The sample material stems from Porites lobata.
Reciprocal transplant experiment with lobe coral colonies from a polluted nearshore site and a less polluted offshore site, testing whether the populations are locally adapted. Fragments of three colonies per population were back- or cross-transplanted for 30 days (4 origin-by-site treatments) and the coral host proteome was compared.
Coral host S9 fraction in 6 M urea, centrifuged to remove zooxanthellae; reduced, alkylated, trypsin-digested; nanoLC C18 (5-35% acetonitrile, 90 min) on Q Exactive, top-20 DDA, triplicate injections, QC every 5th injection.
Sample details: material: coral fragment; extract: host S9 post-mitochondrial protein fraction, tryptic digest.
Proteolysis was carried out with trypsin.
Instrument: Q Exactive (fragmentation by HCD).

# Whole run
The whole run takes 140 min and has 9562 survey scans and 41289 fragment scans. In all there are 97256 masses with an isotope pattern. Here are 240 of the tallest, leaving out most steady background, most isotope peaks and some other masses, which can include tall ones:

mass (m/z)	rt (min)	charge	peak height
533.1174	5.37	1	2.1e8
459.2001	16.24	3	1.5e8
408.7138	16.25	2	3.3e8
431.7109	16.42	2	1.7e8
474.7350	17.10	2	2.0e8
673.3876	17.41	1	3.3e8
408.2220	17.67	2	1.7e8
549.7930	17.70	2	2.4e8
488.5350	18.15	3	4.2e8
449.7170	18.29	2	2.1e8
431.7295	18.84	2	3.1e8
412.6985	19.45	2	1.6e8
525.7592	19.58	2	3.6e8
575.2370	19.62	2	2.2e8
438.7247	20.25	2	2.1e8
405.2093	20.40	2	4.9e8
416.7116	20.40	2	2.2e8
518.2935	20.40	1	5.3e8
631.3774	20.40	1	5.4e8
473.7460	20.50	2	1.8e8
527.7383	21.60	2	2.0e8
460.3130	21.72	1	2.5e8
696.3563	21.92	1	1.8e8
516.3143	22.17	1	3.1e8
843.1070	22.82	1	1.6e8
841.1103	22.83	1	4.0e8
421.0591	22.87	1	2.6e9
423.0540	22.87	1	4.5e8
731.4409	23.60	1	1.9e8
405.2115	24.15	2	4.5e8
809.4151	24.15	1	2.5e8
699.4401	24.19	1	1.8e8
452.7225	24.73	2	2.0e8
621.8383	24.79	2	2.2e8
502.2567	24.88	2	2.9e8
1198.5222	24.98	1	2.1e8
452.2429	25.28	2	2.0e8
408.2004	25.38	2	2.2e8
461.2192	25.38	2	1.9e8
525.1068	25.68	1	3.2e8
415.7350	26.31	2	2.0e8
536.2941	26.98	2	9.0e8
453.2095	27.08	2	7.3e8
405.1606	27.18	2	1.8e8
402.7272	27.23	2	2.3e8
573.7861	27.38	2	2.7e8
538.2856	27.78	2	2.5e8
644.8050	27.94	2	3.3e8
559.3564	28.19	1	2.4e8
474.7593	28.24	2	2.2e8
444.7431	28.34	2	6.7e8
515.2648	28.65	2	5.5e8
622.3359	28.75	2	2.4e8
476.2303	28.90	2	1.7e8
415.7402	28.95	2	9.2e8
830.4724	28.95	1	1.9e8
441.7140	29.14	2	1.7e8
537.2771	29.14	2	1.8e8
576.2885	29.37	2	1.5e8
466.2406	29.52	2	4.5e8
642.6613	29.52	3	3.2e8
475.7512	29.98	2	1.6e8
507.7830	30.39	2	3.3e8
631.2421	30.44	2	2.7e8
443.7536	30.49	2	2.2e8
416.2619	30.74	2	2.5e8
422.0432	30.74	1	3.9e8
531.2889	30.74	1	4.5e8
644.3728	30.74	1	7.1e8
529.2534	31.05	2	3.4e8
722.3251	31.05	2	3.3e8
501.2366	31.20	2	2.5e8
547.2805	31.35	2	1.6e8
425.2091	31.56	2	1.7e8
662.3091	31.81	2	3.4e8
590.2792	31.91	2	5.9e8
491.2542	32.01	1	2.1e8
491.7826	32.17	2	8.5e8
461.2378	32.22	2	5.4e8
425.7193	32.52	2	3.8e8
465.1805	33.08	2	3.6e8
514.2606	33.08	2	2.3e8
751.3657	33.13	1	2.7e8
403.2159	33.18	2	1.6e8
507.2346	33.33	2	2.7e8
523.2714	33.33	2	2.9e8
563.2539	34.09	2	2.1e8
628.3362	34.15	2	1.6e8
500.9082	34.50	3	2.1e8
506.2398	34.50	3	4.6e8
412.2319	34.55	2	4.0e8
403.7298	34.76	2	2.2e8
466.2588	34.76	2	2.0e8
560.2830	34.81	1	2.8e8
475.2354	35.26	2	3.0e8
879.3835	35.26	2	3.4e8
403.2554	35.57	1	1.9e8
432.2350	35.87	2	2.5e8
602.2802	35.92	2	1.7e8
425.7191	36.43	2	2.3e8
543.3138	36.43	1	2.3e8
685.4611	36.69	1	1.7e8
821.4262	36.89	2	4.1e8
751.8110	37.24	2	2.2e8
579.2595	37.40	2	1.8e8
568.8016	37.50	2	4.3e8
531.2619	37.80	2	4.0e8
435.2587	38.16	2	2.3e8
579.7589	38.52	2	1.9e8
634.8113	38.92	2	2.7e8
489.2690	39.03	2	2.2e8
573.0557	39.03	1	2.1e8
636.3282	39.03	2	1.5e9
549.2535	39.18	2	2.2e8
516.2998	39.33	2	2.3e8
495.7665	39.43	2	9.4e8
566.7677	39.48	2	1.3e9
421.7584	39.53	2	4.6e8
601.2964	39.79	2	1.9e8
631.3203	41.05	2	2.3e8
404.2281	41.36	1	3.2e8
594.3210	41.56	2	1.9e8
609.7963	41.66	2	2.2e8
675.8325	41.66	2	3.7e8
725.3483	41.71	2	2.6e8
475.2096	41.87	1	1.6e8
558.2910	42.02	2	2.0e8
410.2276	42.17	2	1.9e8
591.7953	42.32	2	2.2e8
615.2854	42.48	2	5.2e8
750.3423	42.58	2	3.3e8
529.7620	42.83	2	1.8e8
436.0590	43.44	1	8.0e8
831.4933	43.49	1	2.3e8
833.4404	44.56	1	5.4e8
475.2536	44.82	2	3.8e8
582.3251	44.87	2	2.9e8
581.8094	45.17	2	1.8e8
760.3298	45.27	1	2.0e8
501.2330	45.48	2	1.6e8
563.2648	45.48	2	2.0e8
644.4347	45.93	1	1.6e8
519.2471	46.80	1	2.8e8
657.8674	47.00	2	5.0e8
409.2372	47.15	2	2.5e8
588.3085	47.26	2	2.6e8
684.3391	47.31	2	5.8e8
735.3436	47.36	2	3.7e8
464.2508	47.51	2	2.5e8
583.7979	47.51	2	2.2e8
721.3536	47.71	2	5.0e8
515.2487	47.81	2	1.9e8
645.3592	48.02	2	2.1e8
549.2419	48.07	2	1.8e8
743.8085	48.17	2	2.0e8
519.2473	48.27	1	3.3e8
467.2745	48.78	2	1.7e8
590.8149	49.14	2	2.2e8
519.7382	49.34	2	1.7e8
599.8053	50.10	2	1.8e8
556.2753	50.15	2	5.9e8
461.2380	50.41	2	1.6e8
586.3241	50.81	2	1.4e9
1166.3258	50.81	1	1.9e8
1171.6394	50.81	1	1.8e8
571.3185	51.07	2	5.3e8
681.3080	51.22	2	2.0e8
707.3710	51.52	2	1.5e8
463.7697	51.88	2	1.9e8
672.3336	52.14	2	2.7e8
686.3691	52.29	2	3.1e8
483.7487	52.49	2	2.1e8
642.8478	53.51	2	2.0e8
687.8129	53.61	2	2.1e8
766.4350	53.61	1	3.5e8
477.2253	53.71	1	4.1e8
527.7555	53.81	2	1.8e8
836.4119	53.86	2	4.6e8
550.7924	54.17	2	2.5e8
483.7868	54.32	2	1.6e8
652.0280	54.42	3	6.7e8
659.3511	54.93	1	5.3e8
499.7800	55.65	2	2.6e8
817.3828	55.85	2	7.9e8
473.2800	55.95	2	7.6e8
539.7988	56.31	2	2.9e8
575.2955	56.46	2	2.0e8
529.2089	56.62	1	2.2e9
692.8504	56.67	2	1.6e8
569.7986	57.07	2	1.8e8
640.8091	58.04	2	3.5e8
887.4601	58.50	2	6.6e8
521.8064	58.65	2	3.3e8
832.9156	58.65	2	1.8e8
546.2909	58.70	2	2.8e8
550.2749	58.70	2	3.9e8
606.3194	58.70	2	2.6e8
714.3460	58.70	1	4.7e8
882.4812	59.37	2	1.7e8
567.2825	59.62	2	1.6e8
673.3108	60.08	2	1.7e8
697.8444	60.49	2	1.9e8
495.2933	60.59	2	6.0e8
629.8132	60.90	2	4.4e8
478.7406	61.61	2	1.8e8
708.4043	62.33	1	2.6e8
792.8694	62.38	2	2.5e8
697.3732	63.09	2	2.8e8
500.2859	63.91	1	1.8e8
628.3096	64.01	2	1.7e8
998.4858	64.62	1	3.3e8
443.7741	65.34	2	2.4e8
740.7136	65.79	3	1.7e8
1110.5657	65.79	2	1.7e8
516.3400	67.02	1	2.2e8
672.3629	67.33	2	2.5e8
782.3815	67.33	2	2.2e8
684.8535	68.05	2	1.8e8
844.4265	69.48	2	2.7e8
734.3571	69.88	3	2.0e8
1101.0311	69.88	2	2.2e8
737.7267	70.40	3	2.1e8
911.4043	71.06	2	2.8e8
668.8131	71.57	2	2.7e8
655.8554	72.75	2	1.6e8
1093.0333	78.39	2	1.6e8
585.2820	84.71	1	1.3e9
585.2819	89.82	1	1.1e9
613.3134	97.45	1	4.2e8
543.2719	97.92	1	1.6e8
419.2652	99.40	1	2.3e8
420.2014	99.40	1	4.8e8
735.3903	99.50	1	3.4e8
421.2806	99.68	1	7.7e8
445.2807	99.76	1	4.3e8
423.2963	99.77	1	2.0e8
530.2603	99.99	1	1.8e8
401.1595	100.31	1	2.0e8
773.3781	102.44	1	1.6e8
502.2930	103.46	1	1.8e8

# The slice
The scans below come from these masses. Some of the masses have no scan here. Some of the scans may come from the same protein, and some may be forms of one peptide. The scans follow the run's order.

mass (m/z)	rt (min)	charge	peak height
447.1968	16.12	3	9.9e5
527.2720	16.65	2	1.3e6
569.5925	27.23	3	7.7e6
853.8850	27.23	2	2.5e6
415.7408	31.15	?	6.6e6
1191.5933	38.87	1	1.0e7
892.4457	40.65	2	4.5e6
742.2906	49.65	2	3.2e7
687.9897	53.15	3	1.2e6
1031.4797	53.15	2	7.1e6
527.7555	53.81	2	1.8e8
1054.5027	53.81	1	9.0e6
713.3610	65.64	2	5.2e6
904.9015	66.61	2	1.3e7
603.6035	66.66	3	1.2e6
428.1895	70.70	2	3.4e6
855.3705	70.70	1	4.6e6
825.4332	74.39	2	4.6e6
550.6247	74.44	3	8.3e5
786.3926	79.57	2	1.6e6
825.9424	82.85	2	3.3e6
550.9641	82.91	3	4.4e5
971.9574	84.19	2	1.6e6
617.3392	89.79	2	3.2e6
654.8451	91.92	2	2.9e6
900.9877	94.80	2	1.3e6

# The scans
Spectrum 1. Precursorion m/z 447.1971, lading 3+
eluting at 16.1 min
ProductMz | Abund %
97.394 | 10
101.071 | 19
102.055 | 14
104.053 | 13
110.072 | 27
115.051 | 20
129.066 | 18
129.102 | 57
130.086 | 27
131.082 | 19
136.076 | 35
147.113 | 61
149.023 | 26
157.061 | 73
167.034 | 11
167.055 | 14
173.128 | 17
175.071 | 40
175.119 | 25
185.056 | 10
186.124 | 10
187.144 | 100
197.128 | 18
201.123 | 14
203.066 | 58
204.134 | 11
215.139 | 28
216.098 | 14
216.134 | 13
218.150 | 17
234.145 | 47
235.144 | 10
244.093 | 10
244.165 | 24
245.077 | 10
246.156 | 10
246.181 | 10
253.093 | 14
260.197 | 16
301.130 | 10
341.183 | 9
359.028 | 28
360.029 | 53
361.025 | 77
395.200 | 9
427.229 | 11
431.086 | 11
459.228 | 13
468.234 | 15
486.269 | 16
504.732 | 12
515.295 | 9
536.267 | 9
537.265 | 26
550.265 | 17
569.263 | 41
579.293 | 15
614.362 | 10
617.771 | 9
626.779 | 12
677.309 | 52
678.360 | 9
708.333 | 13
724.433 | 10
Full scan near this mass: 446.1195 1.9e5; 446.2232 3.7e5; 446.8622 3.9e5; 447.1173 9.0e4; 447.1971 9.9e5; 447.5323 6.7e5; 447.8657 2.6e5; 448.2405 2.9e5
Peak identities: immonium Q 101.071, immonium M 104.053, immonium H 110.072, y1-H2O 129.102, y1-NH3 130.086, immonium Y 136.076, y1 147.113, y2-NH3 201.123, b2 216.098, y2 218.150, y5-CH4SO 486.269, y9 2+ 504.732, y5 550.265, y7 708.333
Putative peptide: TNDHYSAGM(+15.99)QAK as its M+1 isotope
Confidence: 85%
From: Hephaestin-like protein 1 (PLOB_00042707, A0ABN8MZT9)

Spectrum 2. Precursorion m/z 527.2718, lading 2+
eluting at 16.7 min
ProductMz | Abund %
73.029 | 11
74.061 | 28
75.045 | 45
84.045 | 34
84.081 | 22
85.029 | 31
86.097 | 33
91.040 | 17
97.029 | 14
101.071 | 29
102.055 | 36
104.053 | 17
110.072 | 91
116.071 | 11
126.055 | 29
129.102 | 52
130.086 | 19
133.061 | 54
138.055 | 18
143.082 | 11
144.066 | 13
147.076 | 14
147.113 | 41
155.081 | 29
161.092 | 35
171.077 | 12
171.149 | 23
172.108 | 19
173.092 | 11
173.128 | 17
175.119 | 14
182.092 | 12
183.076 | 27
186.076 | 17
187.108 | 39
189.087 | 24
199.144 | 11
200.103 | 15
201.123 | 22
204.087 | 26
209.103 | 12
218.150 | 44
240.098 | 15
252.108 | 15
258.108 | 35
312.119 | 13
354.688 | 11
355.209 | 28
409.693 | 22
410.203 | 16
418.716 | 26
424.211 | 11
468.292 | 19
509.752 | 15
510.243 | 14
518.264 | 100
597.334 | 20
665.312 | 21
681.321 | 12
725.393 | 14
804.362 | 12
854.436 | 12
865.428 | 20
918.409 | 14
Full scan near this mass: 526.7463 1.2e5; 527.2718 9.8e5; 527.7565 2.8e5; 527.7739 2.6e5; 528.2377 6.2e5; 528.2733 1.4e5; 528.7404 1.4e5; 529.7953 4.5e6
Peak identities: immonium E-H2O 84.045, immonium K-NH3 84.081, immonium L/I 86.097, a1 101.071, immonium E 102.055, immonium H 110.072, y1-H2O 129.102, y1-NH3 130.086, y1 147.113, a2 172.108, b2-H2O 182.092, b2-NH3 183.076, b2 200.103, y2-NH3 201.123, int HA 209.103, y2 218.150, int EQ-H2O 240.098, int EQ 258.108, b3-NH3 312.119, y6-NH3 2+ 354.688, y3 355.209, b7-H2O 2+ 409.693, y7-H2O 2+ 418.716, y4 468.292, parent-H2O 2+ 518.264, y5 597.334, b6-H2O 681.321, y6 725.393, y7 854.436
Putative peptide: QAEQELHAK
Confidence: 99%
From: Septin (PLOB_00046929, A0ABN8PR21)

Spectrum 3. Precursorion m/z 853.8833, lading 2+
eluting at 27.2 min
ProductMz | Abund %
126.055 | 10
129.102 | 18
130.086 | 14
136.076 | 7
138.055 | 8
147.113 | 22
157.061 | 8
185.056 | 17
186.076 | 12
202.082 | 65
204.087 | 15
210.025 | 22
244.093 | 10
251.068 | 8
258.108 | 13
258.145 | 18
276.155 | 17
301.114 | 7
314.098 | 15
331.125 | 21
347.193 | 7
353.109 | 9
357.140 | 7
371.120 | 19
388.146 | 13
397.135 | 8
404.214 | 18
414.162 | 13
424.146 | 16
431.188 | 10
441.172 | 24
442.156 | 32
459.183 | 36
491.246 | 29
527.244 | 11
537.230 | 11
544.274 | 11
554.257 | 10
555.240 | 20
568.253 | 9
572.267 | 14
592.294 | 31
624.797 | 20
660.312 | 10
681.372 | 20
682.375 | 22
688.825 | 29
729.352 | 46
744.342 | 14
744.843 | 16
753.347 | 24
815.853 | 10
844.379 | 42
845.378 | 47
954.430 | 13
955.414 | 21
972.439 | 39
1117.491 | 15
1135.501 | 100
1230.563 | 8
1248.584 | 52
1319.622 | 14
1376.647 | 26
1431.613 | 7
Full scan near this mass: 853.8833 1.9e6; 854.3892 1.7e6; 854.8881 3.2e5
Peak identities: y1-H2O 129.102, y1-NH3 130.086, immonium Y 136.076, y1 147.113, b2-NH3 185.056, b2 202.082, int NE 244.093, int EGA 258.108, y2-H2O 258.145, y2 276.155, int NEG 301.114, b3-NH3 314.098, b3 331.125, y3 347.193, b4-NH3 371.120, b4 388.146, y4 404.214, a5 431.188, b5-H2O 441.172, b5-NH3 442.156, b5 459.183, y5 491.246, a6 544.274, b6-H2O 554.257, b6-NH3 555.240, y10 2+ 568.253, b6 572.267, y6 592.294, y11 2+ 624.797, y12 2+ 660.312, y13 2+ 688.825, y7 729.352, y14-H2O 2+ 744.342, y14-H2O 2+ iso1 744.843, y14 2+ 753.347, y8 844.379, parent-NH3 2+ 845.378, y9-H2O 954.430, y9-NH3 955.414, y9 972.439, y10-H2O 1117.491, y10 1135.501, y11 1248.584, y12 1319.622, y13 1376.647, b14 1431.613
Putative peptide: SNEGALYQDHTSGAEK
Confidence: 99%
From: Hephaestin-like protein 1 (PLOB_00042707, A0ABN8MZT9)

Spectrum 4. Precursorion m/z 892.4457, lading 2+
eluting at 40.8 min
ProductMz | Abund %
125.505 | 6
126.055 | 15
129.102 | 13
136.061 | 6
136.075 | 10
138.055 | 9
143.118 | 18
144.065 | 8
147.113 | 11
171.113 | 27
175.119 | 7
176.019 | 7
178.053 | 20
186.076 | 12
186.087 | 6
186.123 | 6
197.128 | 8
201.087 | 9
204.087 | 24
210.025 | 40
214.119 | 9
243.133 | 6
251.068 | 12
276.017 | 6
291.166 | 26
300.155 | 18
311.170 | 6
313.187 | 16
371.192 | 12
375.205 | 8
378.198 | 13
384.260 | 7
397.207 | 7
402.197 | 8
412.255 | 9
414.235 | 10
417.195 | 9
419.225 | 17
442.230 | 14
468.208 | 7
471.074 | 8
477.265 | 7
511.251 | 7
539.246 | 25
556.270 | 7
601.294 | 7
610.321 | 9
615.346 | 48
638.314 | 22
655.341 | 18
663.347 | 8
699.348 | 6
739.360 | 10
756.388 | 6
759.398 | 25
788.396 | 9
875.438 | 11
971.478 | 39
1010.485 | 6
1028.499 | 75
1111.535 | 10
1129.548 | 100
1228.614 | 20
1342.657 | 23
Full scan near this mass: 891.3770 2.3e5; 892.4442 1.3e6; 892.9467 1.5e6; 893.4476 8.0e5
Peak identities: y1-H2O 129.102, a2 143.118, y1 147.113, b2 171.113, int AN 186.087, int NV-CO 186.123, int PV 197.128, int EA 201.087, int NV 214.119, int LE 243.133, y3 291.166, b3 300.155, b4 371.192, y4-NH3 402.197, a5 414.235, y4 419.225, b5 442.230, b6-NH3 539.246, b6 556.270, y6 615.346, b7-NH3 638.314, b7 655.341, b8-NH3 739.360, b8 756.388, y8 759.398, y10 971.478, y11-H2O 1010.485, y11 1028.499, y12-H2O 1111.535, y12 1129.548, y13 1228.614, y14 1342.657
Putative peptide: GLEAANVTGPDGSPVQGSK
Confidence: 99%
From: CSD domain-containing protein (PLOB_00039620, A0ABN8N370)

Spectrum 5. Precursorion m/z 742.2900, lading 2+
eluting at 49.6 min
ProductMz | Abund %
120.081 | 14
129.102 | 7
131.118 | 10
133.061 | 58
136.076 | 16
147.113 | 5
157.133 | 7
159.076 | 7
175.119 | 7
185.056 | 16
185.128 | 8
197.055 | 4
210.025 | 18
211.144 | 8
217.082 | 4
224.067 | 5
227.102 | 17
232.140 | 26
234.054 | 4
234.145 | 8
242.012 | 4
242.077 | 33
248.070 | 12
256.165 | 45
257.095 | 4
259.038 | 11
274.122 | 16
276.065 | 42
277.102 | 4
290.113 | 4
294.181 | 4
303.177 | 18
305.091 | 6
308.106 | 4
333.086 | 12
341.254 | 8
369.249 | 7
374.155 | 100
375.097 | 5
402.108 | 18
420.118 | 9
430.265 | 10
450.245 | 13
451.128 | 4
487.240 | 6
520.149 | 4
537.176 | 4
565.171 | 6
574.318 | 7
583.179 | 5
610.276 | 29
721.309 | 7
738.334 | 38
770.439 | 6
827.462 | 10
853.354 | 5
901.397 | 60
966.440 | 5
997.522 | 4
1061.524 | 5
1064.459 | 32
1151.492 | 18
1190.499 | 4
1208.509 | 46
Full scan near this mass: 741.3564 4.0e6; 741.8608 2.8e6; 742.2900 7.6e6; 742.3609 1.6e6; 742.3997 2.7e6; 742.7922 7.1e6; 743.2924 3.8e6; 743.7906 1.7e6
Peak identities: immonium F 120.081, immonium Y 136.076, y1 175.119, y2 232.140, a2 248.070, b2 276.065, y3 303.177, a3 305.091, int C(+57.02)F 308.106, b3 333.086, b4-H2O 402.108, b4 420.118, y4 450.245, b5-H2O 565.171, b5 583.179, y5 610.276, y6-NH3 721.309, y6 738.334, y7 901.397, y8 1064.459, y9 1151.492, y10-H2O 1190.499, y10 1208.509
Putative peptide: DC(+57.02)GSYYQC(+57.02)FAGR
Confidence: 99%
From: Chitin-binding type-2 domain-containing protein (PLOB_00042352, A0ABN8SCC5)

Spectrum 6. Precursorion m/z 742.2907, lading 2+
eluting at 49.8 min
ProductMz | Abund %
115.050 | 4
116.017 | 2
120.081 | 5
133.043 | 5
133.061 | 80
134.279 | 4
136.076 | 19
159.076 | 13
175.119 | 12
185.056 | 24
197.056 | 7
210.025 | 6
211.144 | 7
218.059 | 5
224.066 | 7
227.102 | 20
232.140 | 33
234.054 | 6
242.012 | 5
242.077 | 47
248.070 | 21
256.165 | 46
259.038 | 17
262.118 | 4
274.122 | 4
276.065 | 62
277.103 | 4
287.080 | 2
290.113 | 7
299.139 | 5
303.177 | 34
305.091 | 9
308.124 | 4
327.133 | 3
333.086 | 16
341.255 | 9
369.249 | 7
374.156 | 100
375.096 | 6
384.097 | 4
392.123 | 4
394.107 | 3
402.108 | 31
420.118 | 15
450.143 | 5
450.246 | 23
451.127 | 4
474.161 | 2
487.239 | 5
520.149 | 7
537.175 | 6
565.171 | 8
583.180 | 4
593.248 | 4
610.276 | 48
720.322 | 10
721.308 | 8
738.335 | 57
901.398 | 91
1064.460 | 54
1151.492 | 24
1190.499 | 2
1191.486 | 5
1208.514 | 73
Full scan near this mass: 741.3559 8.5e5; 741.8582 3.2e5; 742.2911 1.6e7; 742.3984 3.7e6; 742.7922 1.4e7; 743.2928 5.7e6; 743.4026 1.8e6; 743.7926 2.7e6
The same precursor as scan 5 and at about the same time. Recurring here: that scan's y3, y4, y5, y6, y7, y8, y9 and y10.
Peak identities: immonium F 120.081, immonium C(cam) 133.043, immonium Y 136.076, y1 175.119, int C(+57.02)G 218.059, y2 232.140, a2 248.070, b2 276.065, int GSY-H2O 290.113, int YY-CO 299.139, y3 303.177, a3 305.091, int GSY 308.124, int YY 327.133, b3 333.086, a4 392.123, b4-H2O 402.108, b4 420.118, y4 450.246, b5-H2O 565.171, b5 583.180, y5-NH3 593.248, y5 610.276, y6-NH3 721.308, y6 738.335, y7 901.398, y8 1064.460, y9 1151.492, y10-H2O 1190.499, y10-NH3 1191.486, y10 1208.514
Putative peptide: DC(+57.02)GSYYQC(+57.02)FAGR
Confidence: 99%
From: Chitin-binding type-2 domain-containing protein (PLOB_00042352, A0ABN8SCC5)

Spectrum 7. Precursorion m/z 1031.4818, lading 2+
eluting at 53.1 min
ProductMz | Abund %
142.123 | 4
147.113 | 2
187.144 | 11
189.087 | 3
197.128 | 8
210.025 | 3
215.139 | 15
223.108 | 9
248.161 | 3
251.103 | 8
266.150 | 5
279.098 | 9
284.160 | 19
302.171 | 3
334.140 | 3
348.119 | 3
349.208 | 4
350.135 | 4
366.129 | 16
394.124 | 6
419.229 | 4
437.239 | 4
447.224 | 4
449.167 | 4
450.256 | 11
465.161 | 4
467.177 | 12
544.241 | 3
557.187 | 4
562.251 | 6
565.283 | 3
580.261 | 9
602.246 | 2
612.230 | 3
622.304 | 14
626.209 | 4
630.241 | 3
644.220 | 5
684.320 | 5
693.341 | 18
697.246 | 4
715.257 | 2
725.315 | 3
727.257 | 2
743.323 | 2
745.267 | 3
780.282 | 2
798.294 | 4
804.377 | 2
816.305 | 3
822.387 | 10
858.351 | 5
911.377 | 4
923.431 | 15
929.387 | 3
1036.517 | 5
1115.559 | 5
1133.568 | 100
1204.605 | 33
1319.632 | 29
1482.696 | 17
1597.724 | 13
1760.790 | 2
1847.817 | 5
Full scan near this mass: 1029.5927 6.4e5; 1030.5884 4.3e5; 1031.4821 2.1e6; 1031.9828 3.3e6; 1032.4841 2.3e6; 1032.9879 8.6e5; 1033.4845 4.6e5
Peak identities: y1 147.113, a2 187.144, int TS 189.087, b2-H2O 197.128, b2 215.139, int SY-CO 223.108, y2 248.161, int SY 251.103, int YD 279.098, b3-H2O 284.160, b3 302.171, int SYD-H2O 348.119, y3 349.208, int YDA 350.135, int SYD 366.129, int DYD 394.124, b4-H2O 447.224, y4 450.256, int DYDA 465.161, int TSYD 467.177, int YDYD 557.187, b5-H2O 562.251, y5 565.283, b5 580.261, y6 622.304, y7 693.341, b6-H2O 725.315, b6 743.323, y8-H2O 804.377, y8 822.387, b7 858.351, b8-H2O 911.377, y9 923.431, b8 929.387, y10 1036.517, y11-H2O 1115.559, y11 1133.568, y12 1204.605, y13 1319.632, y14 1482.696, y15 1597.724, y16 1760.790, y17 1847.817
Putative peptide: ITSYDYDAPLTEAGDTTTK
Confidence: 99%
From: Beta-galactosidase (PLOB_00032773, A0ABN8P318)

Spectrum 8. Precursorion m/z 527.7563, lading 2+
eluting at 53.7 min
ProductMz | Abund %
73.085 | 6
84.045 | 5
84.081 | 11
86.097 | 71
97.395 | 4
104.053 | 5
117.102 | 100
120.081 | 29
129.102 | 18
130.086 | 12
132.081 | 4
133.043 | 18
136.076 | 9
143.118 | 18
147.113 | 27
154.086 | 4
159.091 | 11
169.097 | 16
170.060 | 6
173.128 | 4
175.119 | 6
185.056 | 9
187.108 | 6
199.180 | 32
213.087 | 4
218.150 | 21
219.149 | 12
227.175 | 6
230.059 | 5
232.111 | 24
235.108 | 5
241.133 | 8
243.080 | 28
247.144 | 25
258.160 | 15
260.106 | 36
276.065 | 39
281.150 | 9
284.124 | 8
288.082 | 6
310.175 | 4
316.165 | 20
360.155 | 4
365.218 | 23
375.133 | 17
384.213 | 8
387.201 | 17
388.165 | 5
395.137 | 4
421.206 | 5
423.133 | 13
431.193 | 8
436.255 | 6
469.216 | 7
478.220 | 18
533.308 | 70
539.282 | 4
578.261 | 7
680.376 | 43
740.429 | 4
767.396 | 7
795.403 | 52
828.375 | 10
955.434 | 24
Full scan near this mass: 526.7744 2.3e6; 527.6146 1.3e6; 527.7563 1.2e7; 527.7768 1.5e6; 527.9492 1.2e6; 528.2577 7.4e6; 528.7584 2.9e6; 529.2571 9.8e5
Peak identities: immonium K-NH3 84.081, immonium F 120.081, y1-H2O 129.102, y1-NH3 130.086, immonium C(cam) 133.043, y1 147.113, y2 218.150, a2 232.111, b2 260.106, int FPA 316.165, int DFP 360.155, y3 365.218, b3 375.133, int PAFA 387.201, int C(+57.02)DF 423.133, int DFPA 431.193, y4 436.255, y8-H2O 2+ 469.216, y8 2+ 478.220, y5 533.308, y6 680.376, y7 795.403, y8 955.434
Putative peptide: VC(+57.02)DFPAFAK
Confidence: 99%
From: Chitin-binding type-2 domain-containing protein (PLOB_00042352, A0ABN8SCC5)

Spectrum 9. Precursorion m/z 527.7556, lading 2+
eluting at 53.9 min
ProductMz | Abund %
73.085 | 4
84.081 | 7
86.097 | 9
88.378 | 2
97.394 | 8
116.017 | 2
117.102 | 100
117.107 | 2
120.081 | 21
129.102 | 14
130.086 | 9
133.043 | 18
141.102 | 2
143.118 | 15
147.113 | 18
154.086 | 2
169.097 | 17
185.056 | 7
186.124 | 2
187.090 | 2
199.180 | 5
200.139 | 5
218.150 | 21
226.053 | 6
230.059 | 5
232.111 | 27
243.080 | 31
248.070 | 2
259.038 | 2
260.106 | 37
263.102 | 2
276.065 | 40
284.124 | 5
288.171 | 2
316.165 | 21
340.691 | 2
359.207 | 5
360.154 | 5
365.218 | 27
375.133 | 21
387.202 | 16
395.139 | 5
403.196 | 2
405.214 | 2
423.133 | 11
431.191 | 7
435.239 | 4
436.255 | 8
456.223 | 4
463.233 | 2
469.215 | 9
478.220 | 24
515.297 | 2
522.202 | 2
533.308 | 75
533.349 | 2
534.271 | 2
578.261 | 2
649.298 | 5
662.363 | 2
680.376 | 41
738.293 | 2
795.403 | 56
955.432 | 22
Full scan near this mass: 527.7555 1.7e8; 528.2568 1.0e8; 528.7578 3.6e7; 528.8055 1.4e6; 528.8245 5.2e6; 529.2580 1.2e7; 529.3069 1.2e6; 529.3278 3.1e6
Same precursor as scan 8 and at about the same time. Recurring here: scan 8's y2, y3, y4, y5, y6, y7, y8 and y8 2+.
Peak identities: immonium K-NH3 84.081, immonium F 120.081, y1-H2O 129.102, y1-NH3 130.086, immonium C(cam) 133.043, int PA-CO 141.102, y1 147.113, int PA 169.097, y2-H2O 200.139, y2 218.150, a2 232.111, int C(+57.02)D-CO 248.070, b2 260.106, int DF 263.102, int C(+57.02)D 276.065, int FPA 316.165, y6 2+ 340.691, int DFP 360.154, y3 365.218, b3 375.133, int PAFA 387.202, int C(+57.02)DF 423.133, int DFPA 431.191, y4 436.255, int FPAF 463.233, y8-H2O 2+ 469.215, y8 2+ 478.220, b4 522.202, y5 533.308, y6 680.376, y7 795.403, y8 955.432
Putative peptide: VC(+57.02)DFPAFAK
Confidence: 99%
From: Chitin-binding type-2 domain-containing protein (PLOB_00042352, A0ABN8SCC5)

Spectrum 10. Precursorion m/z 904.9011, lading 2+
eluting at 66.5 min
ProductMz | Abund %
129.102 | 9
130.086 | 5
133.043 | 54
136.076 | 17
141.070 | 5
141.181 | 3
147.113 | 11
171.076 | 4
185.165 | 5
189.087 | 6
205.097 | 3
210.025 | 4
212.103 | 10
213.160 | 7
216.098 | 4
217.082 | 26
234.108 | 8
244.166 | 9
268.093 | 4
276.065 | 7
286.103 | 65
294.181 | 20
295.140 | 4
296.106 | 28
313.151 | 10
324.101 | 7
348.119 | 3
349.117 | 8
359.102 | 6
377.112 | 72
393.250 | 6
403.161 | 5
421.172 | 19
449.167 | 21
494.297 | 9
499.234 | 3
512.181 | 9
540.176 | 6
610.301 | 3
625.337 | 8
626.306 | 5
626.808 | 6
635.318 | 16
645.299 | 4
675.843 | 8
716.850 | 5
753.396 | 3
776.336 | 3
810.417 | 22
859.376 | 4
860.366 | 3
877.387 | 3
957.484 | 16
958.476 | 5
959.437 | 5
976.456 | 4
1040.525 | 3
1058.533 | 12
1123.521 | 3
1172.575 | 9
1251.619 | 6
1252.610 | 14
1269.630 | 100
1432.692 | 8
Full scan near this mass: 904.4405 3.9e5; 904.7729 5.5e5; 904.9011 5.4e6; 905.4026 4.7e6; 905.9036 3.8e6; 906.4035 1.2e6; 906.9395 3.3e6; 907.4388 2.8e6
Peak identities: y1-H2O 129.102, y1-NH3 130.086, immonium C(cam) 133.043, immonium Y 136.076, y1 147.113, a2 189.087, int FG 205.097, int PN 212.103, int NT 216.098, b2 217.082, int DC(+57.02) 276.065, y2 294.181, int PNT-H2O 295.140, int C(+57.02)Y-CO 296.106, int PNT 313.151, int C(+57.02)Y 324.101, a3 349.117, b3-H2O 359.102, b3 377.112, y3 393.250, y4 494.297, a4 512.181, b4 540.176, y5 625.337, y11-NH3 2+ 626.808, y11 2+ 635.318, int PNTFGQ 645.299, y12 2+ 716.850, y6 753.396, y7 810.417, y8 957.484, y9-H2O 1040.525, y9 1058.533, y10 1172.575, y11-H2O 1251.619, y11-NH3 1252.610, y11 1269.630, y12 1432.692
Putative peptide: TDC(+57.02)YPNTFGQMTVFK
Confidence: 99%
From: Uncharacterized protein (PLOB_00033587, A0ABN8NZP4)

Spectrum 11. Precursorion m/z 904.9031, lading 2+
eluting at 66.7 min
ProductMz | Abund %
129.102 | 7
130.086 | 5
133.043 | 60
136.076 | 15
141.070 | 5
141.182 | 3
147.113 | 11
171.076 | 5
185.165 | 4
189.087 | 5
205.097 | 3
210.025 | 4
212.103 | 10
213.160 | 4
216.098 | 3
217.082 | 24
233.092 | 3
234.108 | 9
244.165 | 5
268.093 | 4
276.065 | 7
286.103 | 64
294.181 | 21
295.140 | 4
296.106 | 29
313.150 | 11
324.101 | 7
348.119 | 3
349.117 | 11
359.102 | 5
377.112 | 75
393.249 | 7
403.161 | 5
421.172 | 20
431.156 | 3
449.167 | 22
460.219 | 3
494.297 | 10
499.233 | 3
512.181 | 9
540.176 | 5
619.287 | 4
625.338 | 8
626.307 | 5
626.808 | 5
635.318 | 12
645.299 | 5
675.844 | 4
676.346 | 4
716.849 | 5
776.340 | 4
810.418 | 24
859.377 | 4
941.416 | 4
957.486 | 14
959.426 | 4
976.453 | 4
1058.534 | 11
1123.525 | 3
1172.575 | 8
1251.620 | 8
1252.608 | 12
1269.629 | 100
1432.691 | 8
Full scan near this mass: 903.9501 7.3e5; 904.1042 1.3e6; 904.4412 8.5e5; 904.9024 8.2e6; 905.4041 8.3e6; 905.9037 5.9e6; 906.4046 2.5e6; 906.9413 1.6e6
The same precursor as scan 10 and at about the same time. Recurring here: scan 10's y7, y8, y9, y10, y11, y11 2+, y12 and y12 2+.
Peak identities: y1-H2O 129.102, y1-NH3 130.086, immonium C(cam) 133.043, immonium Y 136.076, y1 147.113, a2 189.087, int FG 205.097, int PN 212.103, int NT 216.098, b2 217.082, int DC(+57.02) 276.065, y2 294.181, int PNT-H2O 295.140, int C(+57.02)Y-CO 296.106, int PNT 313.150, int C(+57.02)Y 324.101, a3 349.117, b3-H2O 359.102, b3 377.112, y3 393.249, int PNTF 460.219, y4 494.297, a4 512.181, b4 540.176, y5 625.338, y11-H2O 2+ 626.307, y11-NH3 2+ 626.808, y11 2+ 635.318, int PNTFGQ 645.299, y12 2+ 716.849, y7 810.418, y8 957.486, y9 1058.534, y10 1172.575, y11-H2O 1251.620, y11-NH3 1252.608, y11 1269.629, y12 1432.691
Putative peptide: TDC(+57.02)YPNTFGQMTVFK
Confidence: 99%
From: Uncharacterized protein (PLOB_00033587, A0ABN8NZP4)

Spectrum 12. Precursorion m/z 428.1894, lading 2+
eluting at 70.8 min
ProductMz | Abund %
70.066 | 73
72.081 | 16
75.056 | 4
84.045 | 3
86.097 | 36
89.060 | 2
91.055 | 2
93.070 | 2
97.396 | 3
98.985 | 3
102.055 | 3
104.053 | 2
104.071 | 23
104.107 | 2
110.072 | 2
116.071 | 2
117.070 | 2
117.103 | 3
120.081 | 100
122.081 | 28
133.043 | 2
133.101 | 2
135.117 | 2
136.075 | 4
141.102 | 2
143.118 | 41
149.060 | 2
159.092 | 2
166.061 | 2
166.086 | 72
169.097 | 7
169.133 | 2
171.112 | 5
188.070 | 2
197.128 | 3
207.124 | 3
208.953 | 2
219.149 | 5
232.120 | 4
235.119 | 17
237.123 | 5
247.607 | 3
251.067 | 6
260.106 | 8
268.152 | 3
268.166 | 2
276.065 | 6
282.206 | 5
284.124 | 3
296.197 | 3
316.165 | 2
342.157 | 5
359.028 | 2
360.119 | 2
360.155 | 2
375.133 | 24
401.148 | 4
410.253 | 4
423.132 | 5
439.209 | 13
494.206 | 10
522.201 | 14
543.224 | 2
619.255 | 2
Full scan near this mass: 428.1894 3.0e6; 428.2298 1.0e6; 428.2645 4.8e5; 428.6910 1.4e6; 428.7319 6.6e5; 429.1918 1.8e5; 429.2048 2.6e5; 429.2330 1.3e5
Relative to scan 9, the neutral mass is about 199.13 Da lighter. Recurring here: that scan's b2, b3 and b4. Shifted by that mass: that scan's y3 to 166.086 (y1 here), y4 to 237.123 (y2 here).
Peak identities: immonium P 70.066, immonium V 72.081, immonium F 120.081, immonium C(cam) 133.043, int PA-CO 141.102, y1 166.086, int PA 169.097, y2 237.123, b2 260.106, int C(+57.02)D 276.065, y3-H2O 316.165, int DFP 360.155, b3 375.133, int C(+57.02)DF 423.132, a4 494.206, b4 522.201, b5 619.255
Putative peptide: VC(+57.02)DFPAF
Confidence: 90%
From: Chitin-binding type-2 domain-containing protein (PLOB_00042352, A0ABN8SCC5)

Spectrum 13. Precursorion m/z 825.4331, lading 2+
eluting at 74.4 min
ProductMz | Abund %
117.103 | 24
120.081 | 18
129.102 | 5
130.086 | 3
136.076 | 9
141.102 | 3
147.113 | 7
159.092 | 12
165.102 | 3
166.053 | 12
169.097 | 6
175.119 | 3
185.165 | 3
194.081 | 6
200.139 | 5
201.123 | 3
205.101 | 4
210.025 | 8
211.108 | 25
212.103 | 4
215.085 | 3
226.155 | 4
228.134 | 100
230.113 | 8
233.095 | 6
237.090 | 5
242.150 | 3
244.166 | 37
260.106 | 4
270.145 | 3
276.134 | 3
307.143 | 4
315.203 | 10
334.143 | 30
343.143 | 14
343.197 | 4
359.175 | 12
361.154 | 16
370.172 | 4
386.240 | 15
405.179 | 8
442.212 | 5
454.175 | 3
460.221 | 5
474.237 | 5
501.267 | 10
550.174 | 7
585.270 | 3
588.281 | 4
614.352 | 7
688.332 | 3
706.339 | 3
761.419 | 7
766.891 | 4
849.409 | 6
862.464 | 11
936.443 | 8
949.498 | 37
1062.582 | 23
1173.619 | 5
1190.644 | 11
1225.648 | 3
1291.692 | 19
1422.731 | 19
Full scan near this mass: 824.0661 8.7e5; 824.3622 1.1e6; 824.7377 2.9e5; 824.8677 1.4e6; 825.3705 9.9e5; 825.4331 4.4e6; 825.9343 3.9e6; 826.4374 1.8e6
Peak identities: immonium F 120.081, y1-H2O 129.102, y1-NH3 130.086, int AP-CO 141.102, y1 147.113, int AP 169.097, a2 200.139, int LS 201.123, int MT-CO 205.101, b2-NH3 211.108, int TQ-H2O 212.103, int MT-H2O 215.085, y2-H2O 226.155, b2 228.134, int TQ 230.113, int MT 233.095, int QL 242.150, y2 244.166, int QM 260.106, y3 315.203, int QMT-H2O 343.143, int TQL 343.197, b3 359.175, int QMT 361.154, y4 386.240, b4-H2O 442.212, b4 460.221, int MTQL 474.237, y5 501.267, b5 588.281, y6 614.352, y7 761.419, y14-H2O 2+ 766.891, y8 862.464, y9 949.498, y10 1062.582, y11-NH3 1173.619, y11 1190.644, y12 1291.692, y13 1422.731
Putative peptide: VQMTQLSTFLDAAPK
Confidence: 99%
From: Beta-galactosidase (PLOB_00032773, A0ABN8P318)

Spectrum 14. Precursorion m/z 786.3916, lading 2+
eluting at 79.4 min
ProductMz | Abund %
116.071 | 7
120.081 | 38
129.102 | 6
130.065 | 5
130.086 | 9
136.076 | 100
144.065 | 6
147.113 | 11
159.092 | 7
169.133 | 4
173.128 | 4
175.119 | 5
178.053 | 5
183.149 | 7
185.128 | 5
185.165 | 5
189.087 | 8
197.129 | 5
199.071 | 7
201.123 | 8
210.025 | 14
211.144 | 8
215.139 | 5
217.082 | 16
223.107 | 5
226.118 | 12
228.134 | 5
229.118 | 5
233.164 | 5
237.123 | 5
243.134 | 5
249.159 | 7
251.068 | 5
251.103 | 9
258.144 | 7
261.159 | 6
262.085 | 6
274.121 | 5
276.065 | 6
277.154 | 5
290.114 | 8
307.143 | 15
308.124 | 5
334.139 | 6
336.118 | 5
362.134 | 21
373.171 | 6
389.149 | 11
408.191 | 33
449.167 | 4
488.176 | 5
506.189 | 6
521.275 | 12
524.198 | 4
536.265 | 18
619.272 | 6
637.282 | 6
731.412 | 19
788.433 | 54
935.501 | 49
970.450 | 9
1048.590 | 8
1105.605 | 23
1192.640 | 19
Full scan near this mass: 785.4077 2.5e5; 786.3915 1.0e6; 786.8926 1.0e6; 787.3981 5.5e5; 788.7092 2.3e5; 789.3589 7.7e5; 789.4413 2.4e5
Peak identities: immonium F 120.081, y1-H2O 129.102, y1-NH3 130.086, immonium Y 136.076, y1 147.113, int PL-CO 183.149, a2 189.087, int LT-H2O 197.129, b2-H2O 199.071, int PL 211.144, int LT 215.139, b2 217.082, int YS-CO 223.107, int LF-CO 233.164, int YS 251.103, int SGL 258.144, int LF 261.159, int TC(+57.02) 262.085, y2-NH3 290.114, y2 307.143, int YSG 308.124, b3-H2O 362.134, y3 408.191, b4-H2O 449.167, b5-H2O 506.189, y4 521.275, b5 524.198, b6-H2O 619.272, b6 637.282, y6 731.412, y7 788.433, y8 935.501, y9 1048.590, y10 1105.605, y11 1192.640
Putative peptide: DTYSGLFGPLLTC(+57.02)K
Confidence: 99%
From: Hephaestin-like protein 1 (PLOB_00042707, A0ABN8MZT9)

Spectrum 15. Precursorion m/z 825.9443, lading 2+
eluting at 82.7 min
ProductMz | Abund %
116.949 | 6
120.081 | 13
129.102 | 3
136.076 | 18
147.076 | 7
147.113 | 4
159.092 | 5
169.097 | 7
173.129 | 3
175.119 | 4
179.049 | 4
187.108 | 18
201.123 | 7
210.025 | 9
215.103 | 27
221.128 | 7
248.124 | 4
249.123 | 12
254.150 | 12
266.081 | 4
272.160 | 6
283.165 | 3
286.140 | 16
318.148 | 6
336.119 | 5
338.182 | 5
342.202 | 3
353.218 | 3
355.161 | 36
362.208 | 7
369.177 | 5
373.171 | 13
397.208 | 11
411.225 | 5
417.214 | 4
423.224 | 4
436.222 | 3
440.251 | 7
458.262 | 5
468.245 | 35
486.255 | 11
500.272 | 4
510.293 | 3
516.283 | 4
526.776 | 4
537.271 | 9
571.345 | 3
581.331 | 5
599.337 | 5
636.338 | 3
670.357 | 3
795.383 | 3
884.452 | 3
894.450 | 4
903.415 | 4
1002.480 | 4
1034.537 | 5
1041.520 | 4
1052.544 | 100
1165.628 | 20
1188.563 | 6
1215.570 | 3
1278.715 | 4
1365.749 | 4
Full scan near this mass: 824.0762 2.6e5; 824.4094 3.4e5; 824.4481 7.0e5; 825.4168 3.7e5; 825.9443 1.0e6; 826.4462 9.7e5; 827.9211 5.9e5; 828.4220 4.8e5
Peak identities: immonium F 120.081, y1-H2O 129.102, y1 147.113, int PA 169.097, int SL-CO 173.129, a2 187.108, int SL 201.123, b2 215.103, int TF-CO 221.128, int TF 249.123, int ASL-H2O 254.150, int ASL 272.160, b3 286.140, b4-H2O 355.161, b4 373.171, int PATF 417.214, y4 436.222, a5 458.262, b5-H2O 468.245, b5 486.255, int PATFV 516.283, y10 2+ 526.776, y5 537.271, a6 571.345, b6-H2O 581.331, b6 599.337, y6 636.338, y8 884.452, y10-H2O 1034.537, y10 1052.544, y11 1165.628, y12 1278.715, y13 1365.749
Putative peptide: DVASLLPATFVTASMK
Confidence: 99%
From: Hephaestin-like protein 1 (PLOB_00042707, A0ABN8MZT9)

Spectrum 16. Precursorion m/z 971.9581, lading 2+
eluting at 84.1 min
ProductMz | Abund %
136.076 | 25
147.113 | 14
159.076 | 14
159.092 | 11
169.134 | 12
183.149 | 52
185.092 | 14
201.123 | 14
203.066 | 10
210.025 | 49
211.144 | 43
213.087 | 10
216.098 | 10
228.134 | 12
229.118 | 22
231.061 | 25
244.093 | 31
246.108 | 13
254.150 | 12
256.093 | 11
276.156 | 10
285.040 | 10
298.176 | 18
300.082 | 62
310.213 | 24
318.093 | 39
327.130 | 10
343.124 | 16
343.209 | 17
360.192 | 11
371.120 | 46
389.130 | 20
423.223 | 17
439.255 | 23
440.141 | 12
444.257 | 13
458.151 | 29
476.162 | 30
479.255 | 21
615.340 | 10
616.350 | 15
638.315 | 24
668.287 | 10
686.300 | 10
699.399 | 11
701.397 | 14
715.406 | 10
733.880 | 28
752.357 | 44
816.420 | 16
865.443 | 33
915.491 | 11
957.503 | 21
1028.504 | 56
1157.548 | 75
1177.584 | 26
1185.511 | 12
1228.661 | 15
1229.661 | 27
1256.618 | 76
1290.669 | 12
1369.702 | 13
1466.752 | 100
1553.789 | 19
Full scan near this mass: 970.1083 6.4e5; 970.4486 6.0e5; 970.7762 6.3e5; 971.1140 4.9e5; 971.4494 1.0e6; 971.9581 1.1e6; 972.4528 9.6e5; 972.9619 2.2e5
Peak identities: immonium Y 136.076, y1 147.113, int SA 159.076, int PI-CO 183.149, int SP 185.092, int VE-CO 201.123, a2 203.066, int PI 211.144, int SQ 216.098, int IN 228.134, int VE 229.118, b2 231.061, int SAS 246.108, y2 276.156, int SPI 298.176, b3-H2O 300.082, int PIV 310.213, b3 318.093, b4-H2O 371.120, b4 389.130, y3 423.223, int PIVE 439.255, b5-H2O 458.151, b5 476.162, y5 638.315, b7-H2O 668.287, b7 686.300, int PIVEYI 715.406, y12 2+ 733.880, y6 752.357, y7 865.443, y8 1028.504, y9 1157.548, y10 1256.618, y11 1369.702, y12 1466.752, y13 1553.789
Putative peptide: DDSASPIVEYINSQFEK as its M+1 isotope
Confidence: 99%
From: Septin (PLOB_00046929, A0ABN8PR21)

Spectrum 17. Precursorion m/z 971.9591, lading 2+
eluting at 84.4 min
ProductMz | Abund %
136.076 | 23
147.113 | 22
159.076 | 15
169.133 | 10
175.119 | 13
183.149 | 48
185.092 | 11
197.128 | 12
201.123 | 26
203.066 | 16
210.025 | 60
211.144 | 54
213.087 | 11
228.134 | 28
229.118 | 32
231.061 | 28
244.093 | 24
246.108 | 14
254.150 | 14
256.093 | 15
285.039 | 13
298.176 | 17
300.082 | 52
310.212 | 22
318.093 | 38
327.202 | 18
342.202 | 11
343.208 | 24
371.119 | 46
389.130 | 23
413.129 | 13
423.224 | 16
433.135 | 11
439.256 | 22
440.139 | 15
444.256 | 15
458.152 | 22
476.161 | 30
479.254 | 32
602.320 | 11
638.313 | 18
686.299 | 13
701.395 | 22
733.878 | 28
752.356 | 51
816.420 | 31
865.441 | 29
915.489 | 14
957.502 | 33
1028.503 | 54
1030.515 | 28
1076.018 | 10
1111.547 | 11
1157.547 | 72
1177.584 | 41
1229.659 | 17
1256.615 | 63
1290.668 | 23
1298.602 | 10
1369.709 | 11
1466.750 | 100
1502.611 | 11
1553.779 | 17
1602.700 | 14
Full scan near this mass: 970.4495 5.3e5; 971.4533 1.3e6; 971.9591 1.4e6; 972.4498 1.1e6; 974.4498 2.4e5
Peak identities: immonium Y 136.076, y1 147.113, int SA 159.076, int PI-CO 183.149, int SP 185.092, int VE-CO 201.123, a2 203.066, int PI 211.144, int IN 228.134, int VE 229.118, b2 231.061, int SAS 246.108, int SPI 298.176, b3-H2O 300.082, int PIV 310.212, b3 318.093, int IVE 342.202, b4-H2O 371.119, b4 389.130, y3 423.224, int PIVE 439.256, b5-H2O 458.152, b5 476.161, int PIVEY 602.320, y5 638.313, b7 686.299, y12 2+ 733.878, y6 752.356, y7 865.441, y8 1028.503, y9 1157.547, y10 1256.615, y11 1369.709, y12 1466.750, y13 1553.779
Putative peptide: DDSASPIVEYINSQFEK as its M+1 isotope
Confidence: 99%
From: Septin (PLOB_00046929, A0ABN8PR21)

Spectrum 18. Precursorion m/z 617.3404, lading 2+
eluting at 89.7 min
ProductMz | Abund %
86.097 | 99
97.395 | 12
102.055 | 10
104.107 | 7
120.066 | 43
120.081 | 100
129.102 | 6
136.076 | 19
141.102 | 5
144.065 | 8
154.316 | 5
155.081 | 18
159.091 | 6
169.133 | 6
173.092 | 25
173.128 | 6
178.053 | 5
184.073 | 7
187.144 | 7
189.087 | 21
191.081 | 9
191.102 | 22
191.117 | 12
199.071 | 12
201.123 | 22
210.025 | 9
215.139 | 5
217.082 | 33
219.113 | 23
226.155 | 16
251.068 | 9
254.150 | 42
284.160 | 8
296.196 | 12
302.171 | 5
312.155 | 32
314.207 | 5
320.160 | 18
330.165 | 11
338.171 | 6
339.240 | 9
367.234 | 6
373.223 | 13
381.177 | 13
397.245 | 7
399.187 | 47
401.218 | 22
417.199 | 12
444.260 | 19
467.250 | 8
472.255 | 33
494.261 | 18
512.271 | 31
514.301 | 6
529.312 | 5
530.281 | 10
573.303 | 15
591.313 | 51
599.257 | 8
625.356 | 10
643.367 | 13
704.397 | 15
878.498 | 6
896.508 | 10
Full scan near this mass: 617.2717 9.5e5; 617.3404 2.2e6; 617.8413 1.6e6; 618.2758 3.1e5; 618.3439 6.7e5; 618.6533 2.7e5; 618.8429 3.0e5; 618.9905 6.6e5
Peak identities: immonium L/I 86.097, y1-H2O 102.055, y1 120.066, immonium F 120.081, int PG 155.081, y2-H2O 173.092, int LS-CO 173.128, int TL-CO 187.144, a2 189.087, y2 191.102, int FA-CO 191.117, b2-H2O 199.071, int LS 201.123, int TL 215.139, b2 217.082, int FA 219.113, int PGV 254.150, int LSL-H2O 296.196, a3 302.171, b3-H2O 312.155, int LSL 314.207, y3-H2O 320.160, b3 330.165, y3 338.171, int LPGV 367.234, b4-H2O 399.187, int PGVF 401.218, b4 417.199, int PGVFA 472.255, y5 494.261, b5-H2O 512.271, b5 530.281, y6-H2O 573.303, y6 591.313, b6-H2O 625.356, b6 643.367, y7 704.397, b9-H2O 878.498, b9 896.508
Putative peptide: DTLSLLPGVFAT
Confidence: 99%
From: Hephaestin-like protein 1 (PLOB_00042707, A0ABN8MZT9)

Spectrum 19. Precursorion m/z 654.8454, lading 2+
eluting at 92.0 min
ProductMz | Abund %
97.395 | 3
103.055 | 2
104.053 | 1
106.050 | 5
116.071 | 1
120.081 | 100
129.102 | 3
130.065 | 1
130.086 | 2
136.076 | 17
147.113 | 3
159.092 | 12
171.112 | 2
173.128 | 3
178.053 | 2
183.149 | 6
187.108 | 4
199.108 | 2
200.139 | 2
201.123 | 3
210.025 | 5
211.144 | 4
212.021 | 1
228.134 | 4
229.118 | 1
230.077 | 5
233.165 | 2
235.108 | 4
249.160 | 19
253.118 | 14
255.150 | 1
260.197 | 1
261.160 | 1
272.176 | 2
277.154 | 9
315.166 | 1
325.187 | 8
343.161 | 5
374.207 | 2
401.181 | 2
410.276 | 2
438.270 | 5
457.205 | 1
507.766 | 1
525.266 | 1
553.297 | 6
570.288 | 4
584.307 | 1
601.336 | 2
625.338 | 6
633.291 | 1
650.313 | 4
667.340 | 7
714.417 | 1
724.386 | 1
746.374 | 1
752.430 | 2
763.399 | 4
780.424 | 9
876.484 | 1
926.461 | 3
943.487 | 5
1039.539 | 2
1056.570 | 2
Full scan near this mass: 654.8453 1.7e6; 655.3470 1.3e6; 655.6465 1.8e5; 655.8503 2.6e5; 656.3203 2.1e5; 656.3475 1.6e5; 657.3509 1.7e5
Peak identities: y1 106.050, immonium F 120.081, immonium Y 136.076, int PI-CO 183.149, int IN-CO 200.139, int LD-CO 201.123, int PI 211.144, int IN 228.134, int LD 229.118, int DN 230.077, int LF-CO 233.165, y2-H2O 235.108, a2 249.160, y2 253.118, int LF 261.160, b2 277.154, int PIN 325.187, int NLD 343.161, b3 374.207, int PINL 438.270, int NLDN 457.205, int PINLD 553.297, b5-NH3 584.307, b5 601.336, int PINLDN 667.340, b6 714.417, b8-NH3 926.461, b8 943.487, b9-NH3 1039.539, b9 1056.570
Putative peptide: IYPINLDNLFS
Confidence: 99%
From: Beta-galactosidase (PLOB_00032773, A0ABN8P318)

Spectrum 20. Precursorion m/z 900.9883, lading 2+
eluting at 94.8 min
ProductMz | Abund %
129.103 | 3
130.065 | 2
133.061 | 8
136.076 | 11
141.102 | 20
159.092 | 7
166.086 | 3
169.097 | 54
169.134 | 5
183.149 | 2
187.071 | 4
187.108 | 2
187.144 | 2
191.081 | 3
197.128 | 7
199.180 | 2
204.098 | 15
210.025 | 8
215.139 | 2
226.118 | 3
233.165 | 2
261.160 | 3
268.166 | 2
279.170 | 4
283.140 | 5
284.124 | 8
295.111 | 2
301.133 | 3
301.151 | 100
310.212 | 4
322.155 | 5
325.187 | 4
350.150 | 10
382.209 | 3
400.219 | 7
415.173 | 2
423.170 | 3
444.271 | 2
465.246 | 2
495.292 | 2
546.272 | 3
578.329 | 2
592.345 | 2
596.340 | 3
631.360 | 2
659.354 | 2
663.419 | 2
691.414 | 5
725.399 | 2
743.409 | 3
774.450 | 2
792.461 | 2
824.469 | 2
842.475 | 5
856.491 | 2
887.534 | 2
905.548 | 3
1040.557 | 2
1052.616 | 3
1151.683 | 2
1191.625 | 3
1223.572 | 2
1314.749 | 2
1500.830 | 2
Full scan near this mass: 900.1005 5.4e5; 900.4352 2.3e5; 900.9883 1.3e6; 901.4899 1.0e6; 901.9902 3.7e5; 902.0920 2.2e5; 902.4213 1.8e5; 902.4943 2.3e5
Peak identities: y1 133.061, immonium Y 136.076, int PA-CO 141.102, immonium W 159.092, int PA 169.097, int PV-CO 169.134, y2-NH3 187.071, int TL-CO 187.144, int PV 197.128, y2 204.098, int TL 215.139, int PQ 226.118, int LF-CO 233.165, int LF 261.160, int IGP 268.166, y3-H2O 283.140, y3-NH3 284.124, y3 301.151, int PVI 310.212, a2 322.155, int PQV 325.187, b2 350.150, y4-H2O 382.209, y4 400.219, b4 546.272, int PVIGPQ 592.345, a5 631.360, b5 659.354, y7-H2O 743.409, y8-H2O 842.475, b9 1040.557, b13 1500.830
Putative peptide: YWPVIGPQVTLFVPAN
Confidence: 99%
From: Beta-galactosidase (PLOB_00032773, A0ABN8P318)

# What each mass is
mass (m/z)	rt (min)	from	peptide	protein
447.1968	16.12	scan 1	TNDHYSAGM(+15.99)QAK as its M+1 isotope	Hephaestin-like protein 1 (A0ABN8MZT9)
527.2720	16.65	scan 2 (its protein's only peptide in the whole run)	QAEQELHAK	Septin (A0ABN8PR21) (rests on one peptide)
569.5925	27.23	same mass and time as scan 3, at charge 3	SNEGALYQDHTSGAEK	Hephaestin-like protein 1 (A0ABN8MZT9)
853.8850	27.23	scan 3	SNEGALYQDHTSGAEK	Hephaestin-like protein 1 (A0ABN8MZT9)
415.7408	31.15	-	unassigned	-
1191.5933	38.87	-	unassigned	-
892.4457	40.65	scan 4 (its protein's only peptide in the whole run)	GLEAANVTGPDGSPVQGSK	CSD domain-containing protein (A0ABN8N370) (rests on one peptide)
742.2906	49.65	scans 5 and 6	DC(+57.02)GSYYQC(+57.02)FAGR	Chitin-binding type-2 domain-containing protein (A0ABN8SCC5)
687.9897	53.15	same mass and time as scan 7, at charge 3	ITSYDYDAPLTEAGDTTTK	Beta-galactosidase (A0ABN8P318)
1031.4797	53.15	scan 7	ITSYDYDAPLTEAGDTTTK	Beta-galactosidase (A0ABN8P318)
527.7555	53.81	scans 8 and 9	VC(+57.02)DFPAFAK	Chitin-binding type-2 domain-containing protein (A0ABN8SCC5)
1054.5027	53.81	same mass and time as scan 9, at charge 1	VC(+57.02)DFPAFAK	Chitin-binding type-2 domain-containing protein (A0ABN8SCC5)
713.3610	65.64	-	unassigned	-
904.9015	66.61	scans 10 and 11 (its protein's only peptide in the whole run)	TDC(+57.02)YPNTFGQMTVFK	Uncharacterized protein (A0ABN8NZP4) (rests on one peptide)
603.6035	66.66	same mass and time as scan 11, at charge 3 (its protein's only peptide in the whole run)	TDC(+57.02)YPNTFGQMTVFK	Uncharacterized protein (A0ABN8NZP4) (rests on one peptide)
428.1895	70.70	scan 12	VC(+57.02)DFPAF	Chitin-binding type-2 domain-containing protein (A0ABN8SCC5)
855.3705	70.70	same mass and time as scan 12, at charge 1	VC(+57.02)DFPAF	Chitin-binding type-2 domain-containing protein (A0ABN8SCC5)
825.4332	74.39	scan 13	VQMTQLSTFLDAAPK	Beta-galactosidase (A0ABN8P318)
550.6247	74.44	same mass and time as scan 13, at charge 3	VQMTQLSTFLDAAPK	Beta-galactosidase (A0ABN8P318)
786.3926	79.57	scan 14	DTYSGLFGPLLTC(+57.02)K	Hephaestin-like protein 1 (A0ABN8MZT9)
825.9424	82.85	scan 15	DVASLLPATFVTASMK	Hephaestin-like protein 1 (A0ABN8MZT9)
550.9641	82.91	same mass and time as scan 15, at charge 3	DVASLLPATFVTASMK	Hephaestin-like protein 1 (A0ABN8MZT9)
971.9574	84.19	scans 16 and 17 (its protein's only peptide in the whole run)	DDSASPIVEYINSQFEK as its M+1 isotope	Septin (A0ABN8PR21) (rests on one peptide)
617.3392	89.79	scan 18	DTLSLLPGVFAT	Hephaestin-like protein 1 (A0ABN8MZT9)
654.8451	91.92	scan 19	IYPINLDNLFS	Beta-galactosidase (A0ABN8P318)
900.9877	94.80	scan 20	YWPVIGPQVTLFVPAN	Beta-galactosidase (A0ABN8P318)

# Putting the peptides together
- Scans 1, 3, 14, 15 and 18: 5 peptides of Hephaestin-like protein 1 (PLOB_00042707, A0ABN8MZT9). These scans cover residues 319-334, 490-505, 549-562, 673-684 and 701-712 of its 1115 residues.
- Scans 2, 16 and 17: 2 peptides of Septin (PLOB_00046929, A0ABN8PR21). These scans cover residues 114-130 and 361-369 of its 429 residues.
- Scans 5, 6, 8, 9 and 12: 3 peptides of Chitin-binding type-2 domain-containing protein (PLOB_00042352, A0ABN8SCC5). These scans cover residues 125-136 and 154-162 of its 167 residues.
- Scans 7, 13, 19 and 20: 4 peptides of Beta-galactosidase (PLOB_00032773, A0ABN8P318). These scans cover residues 322-340, 371-385, 505-515 and 579-594 of its 2549 residues.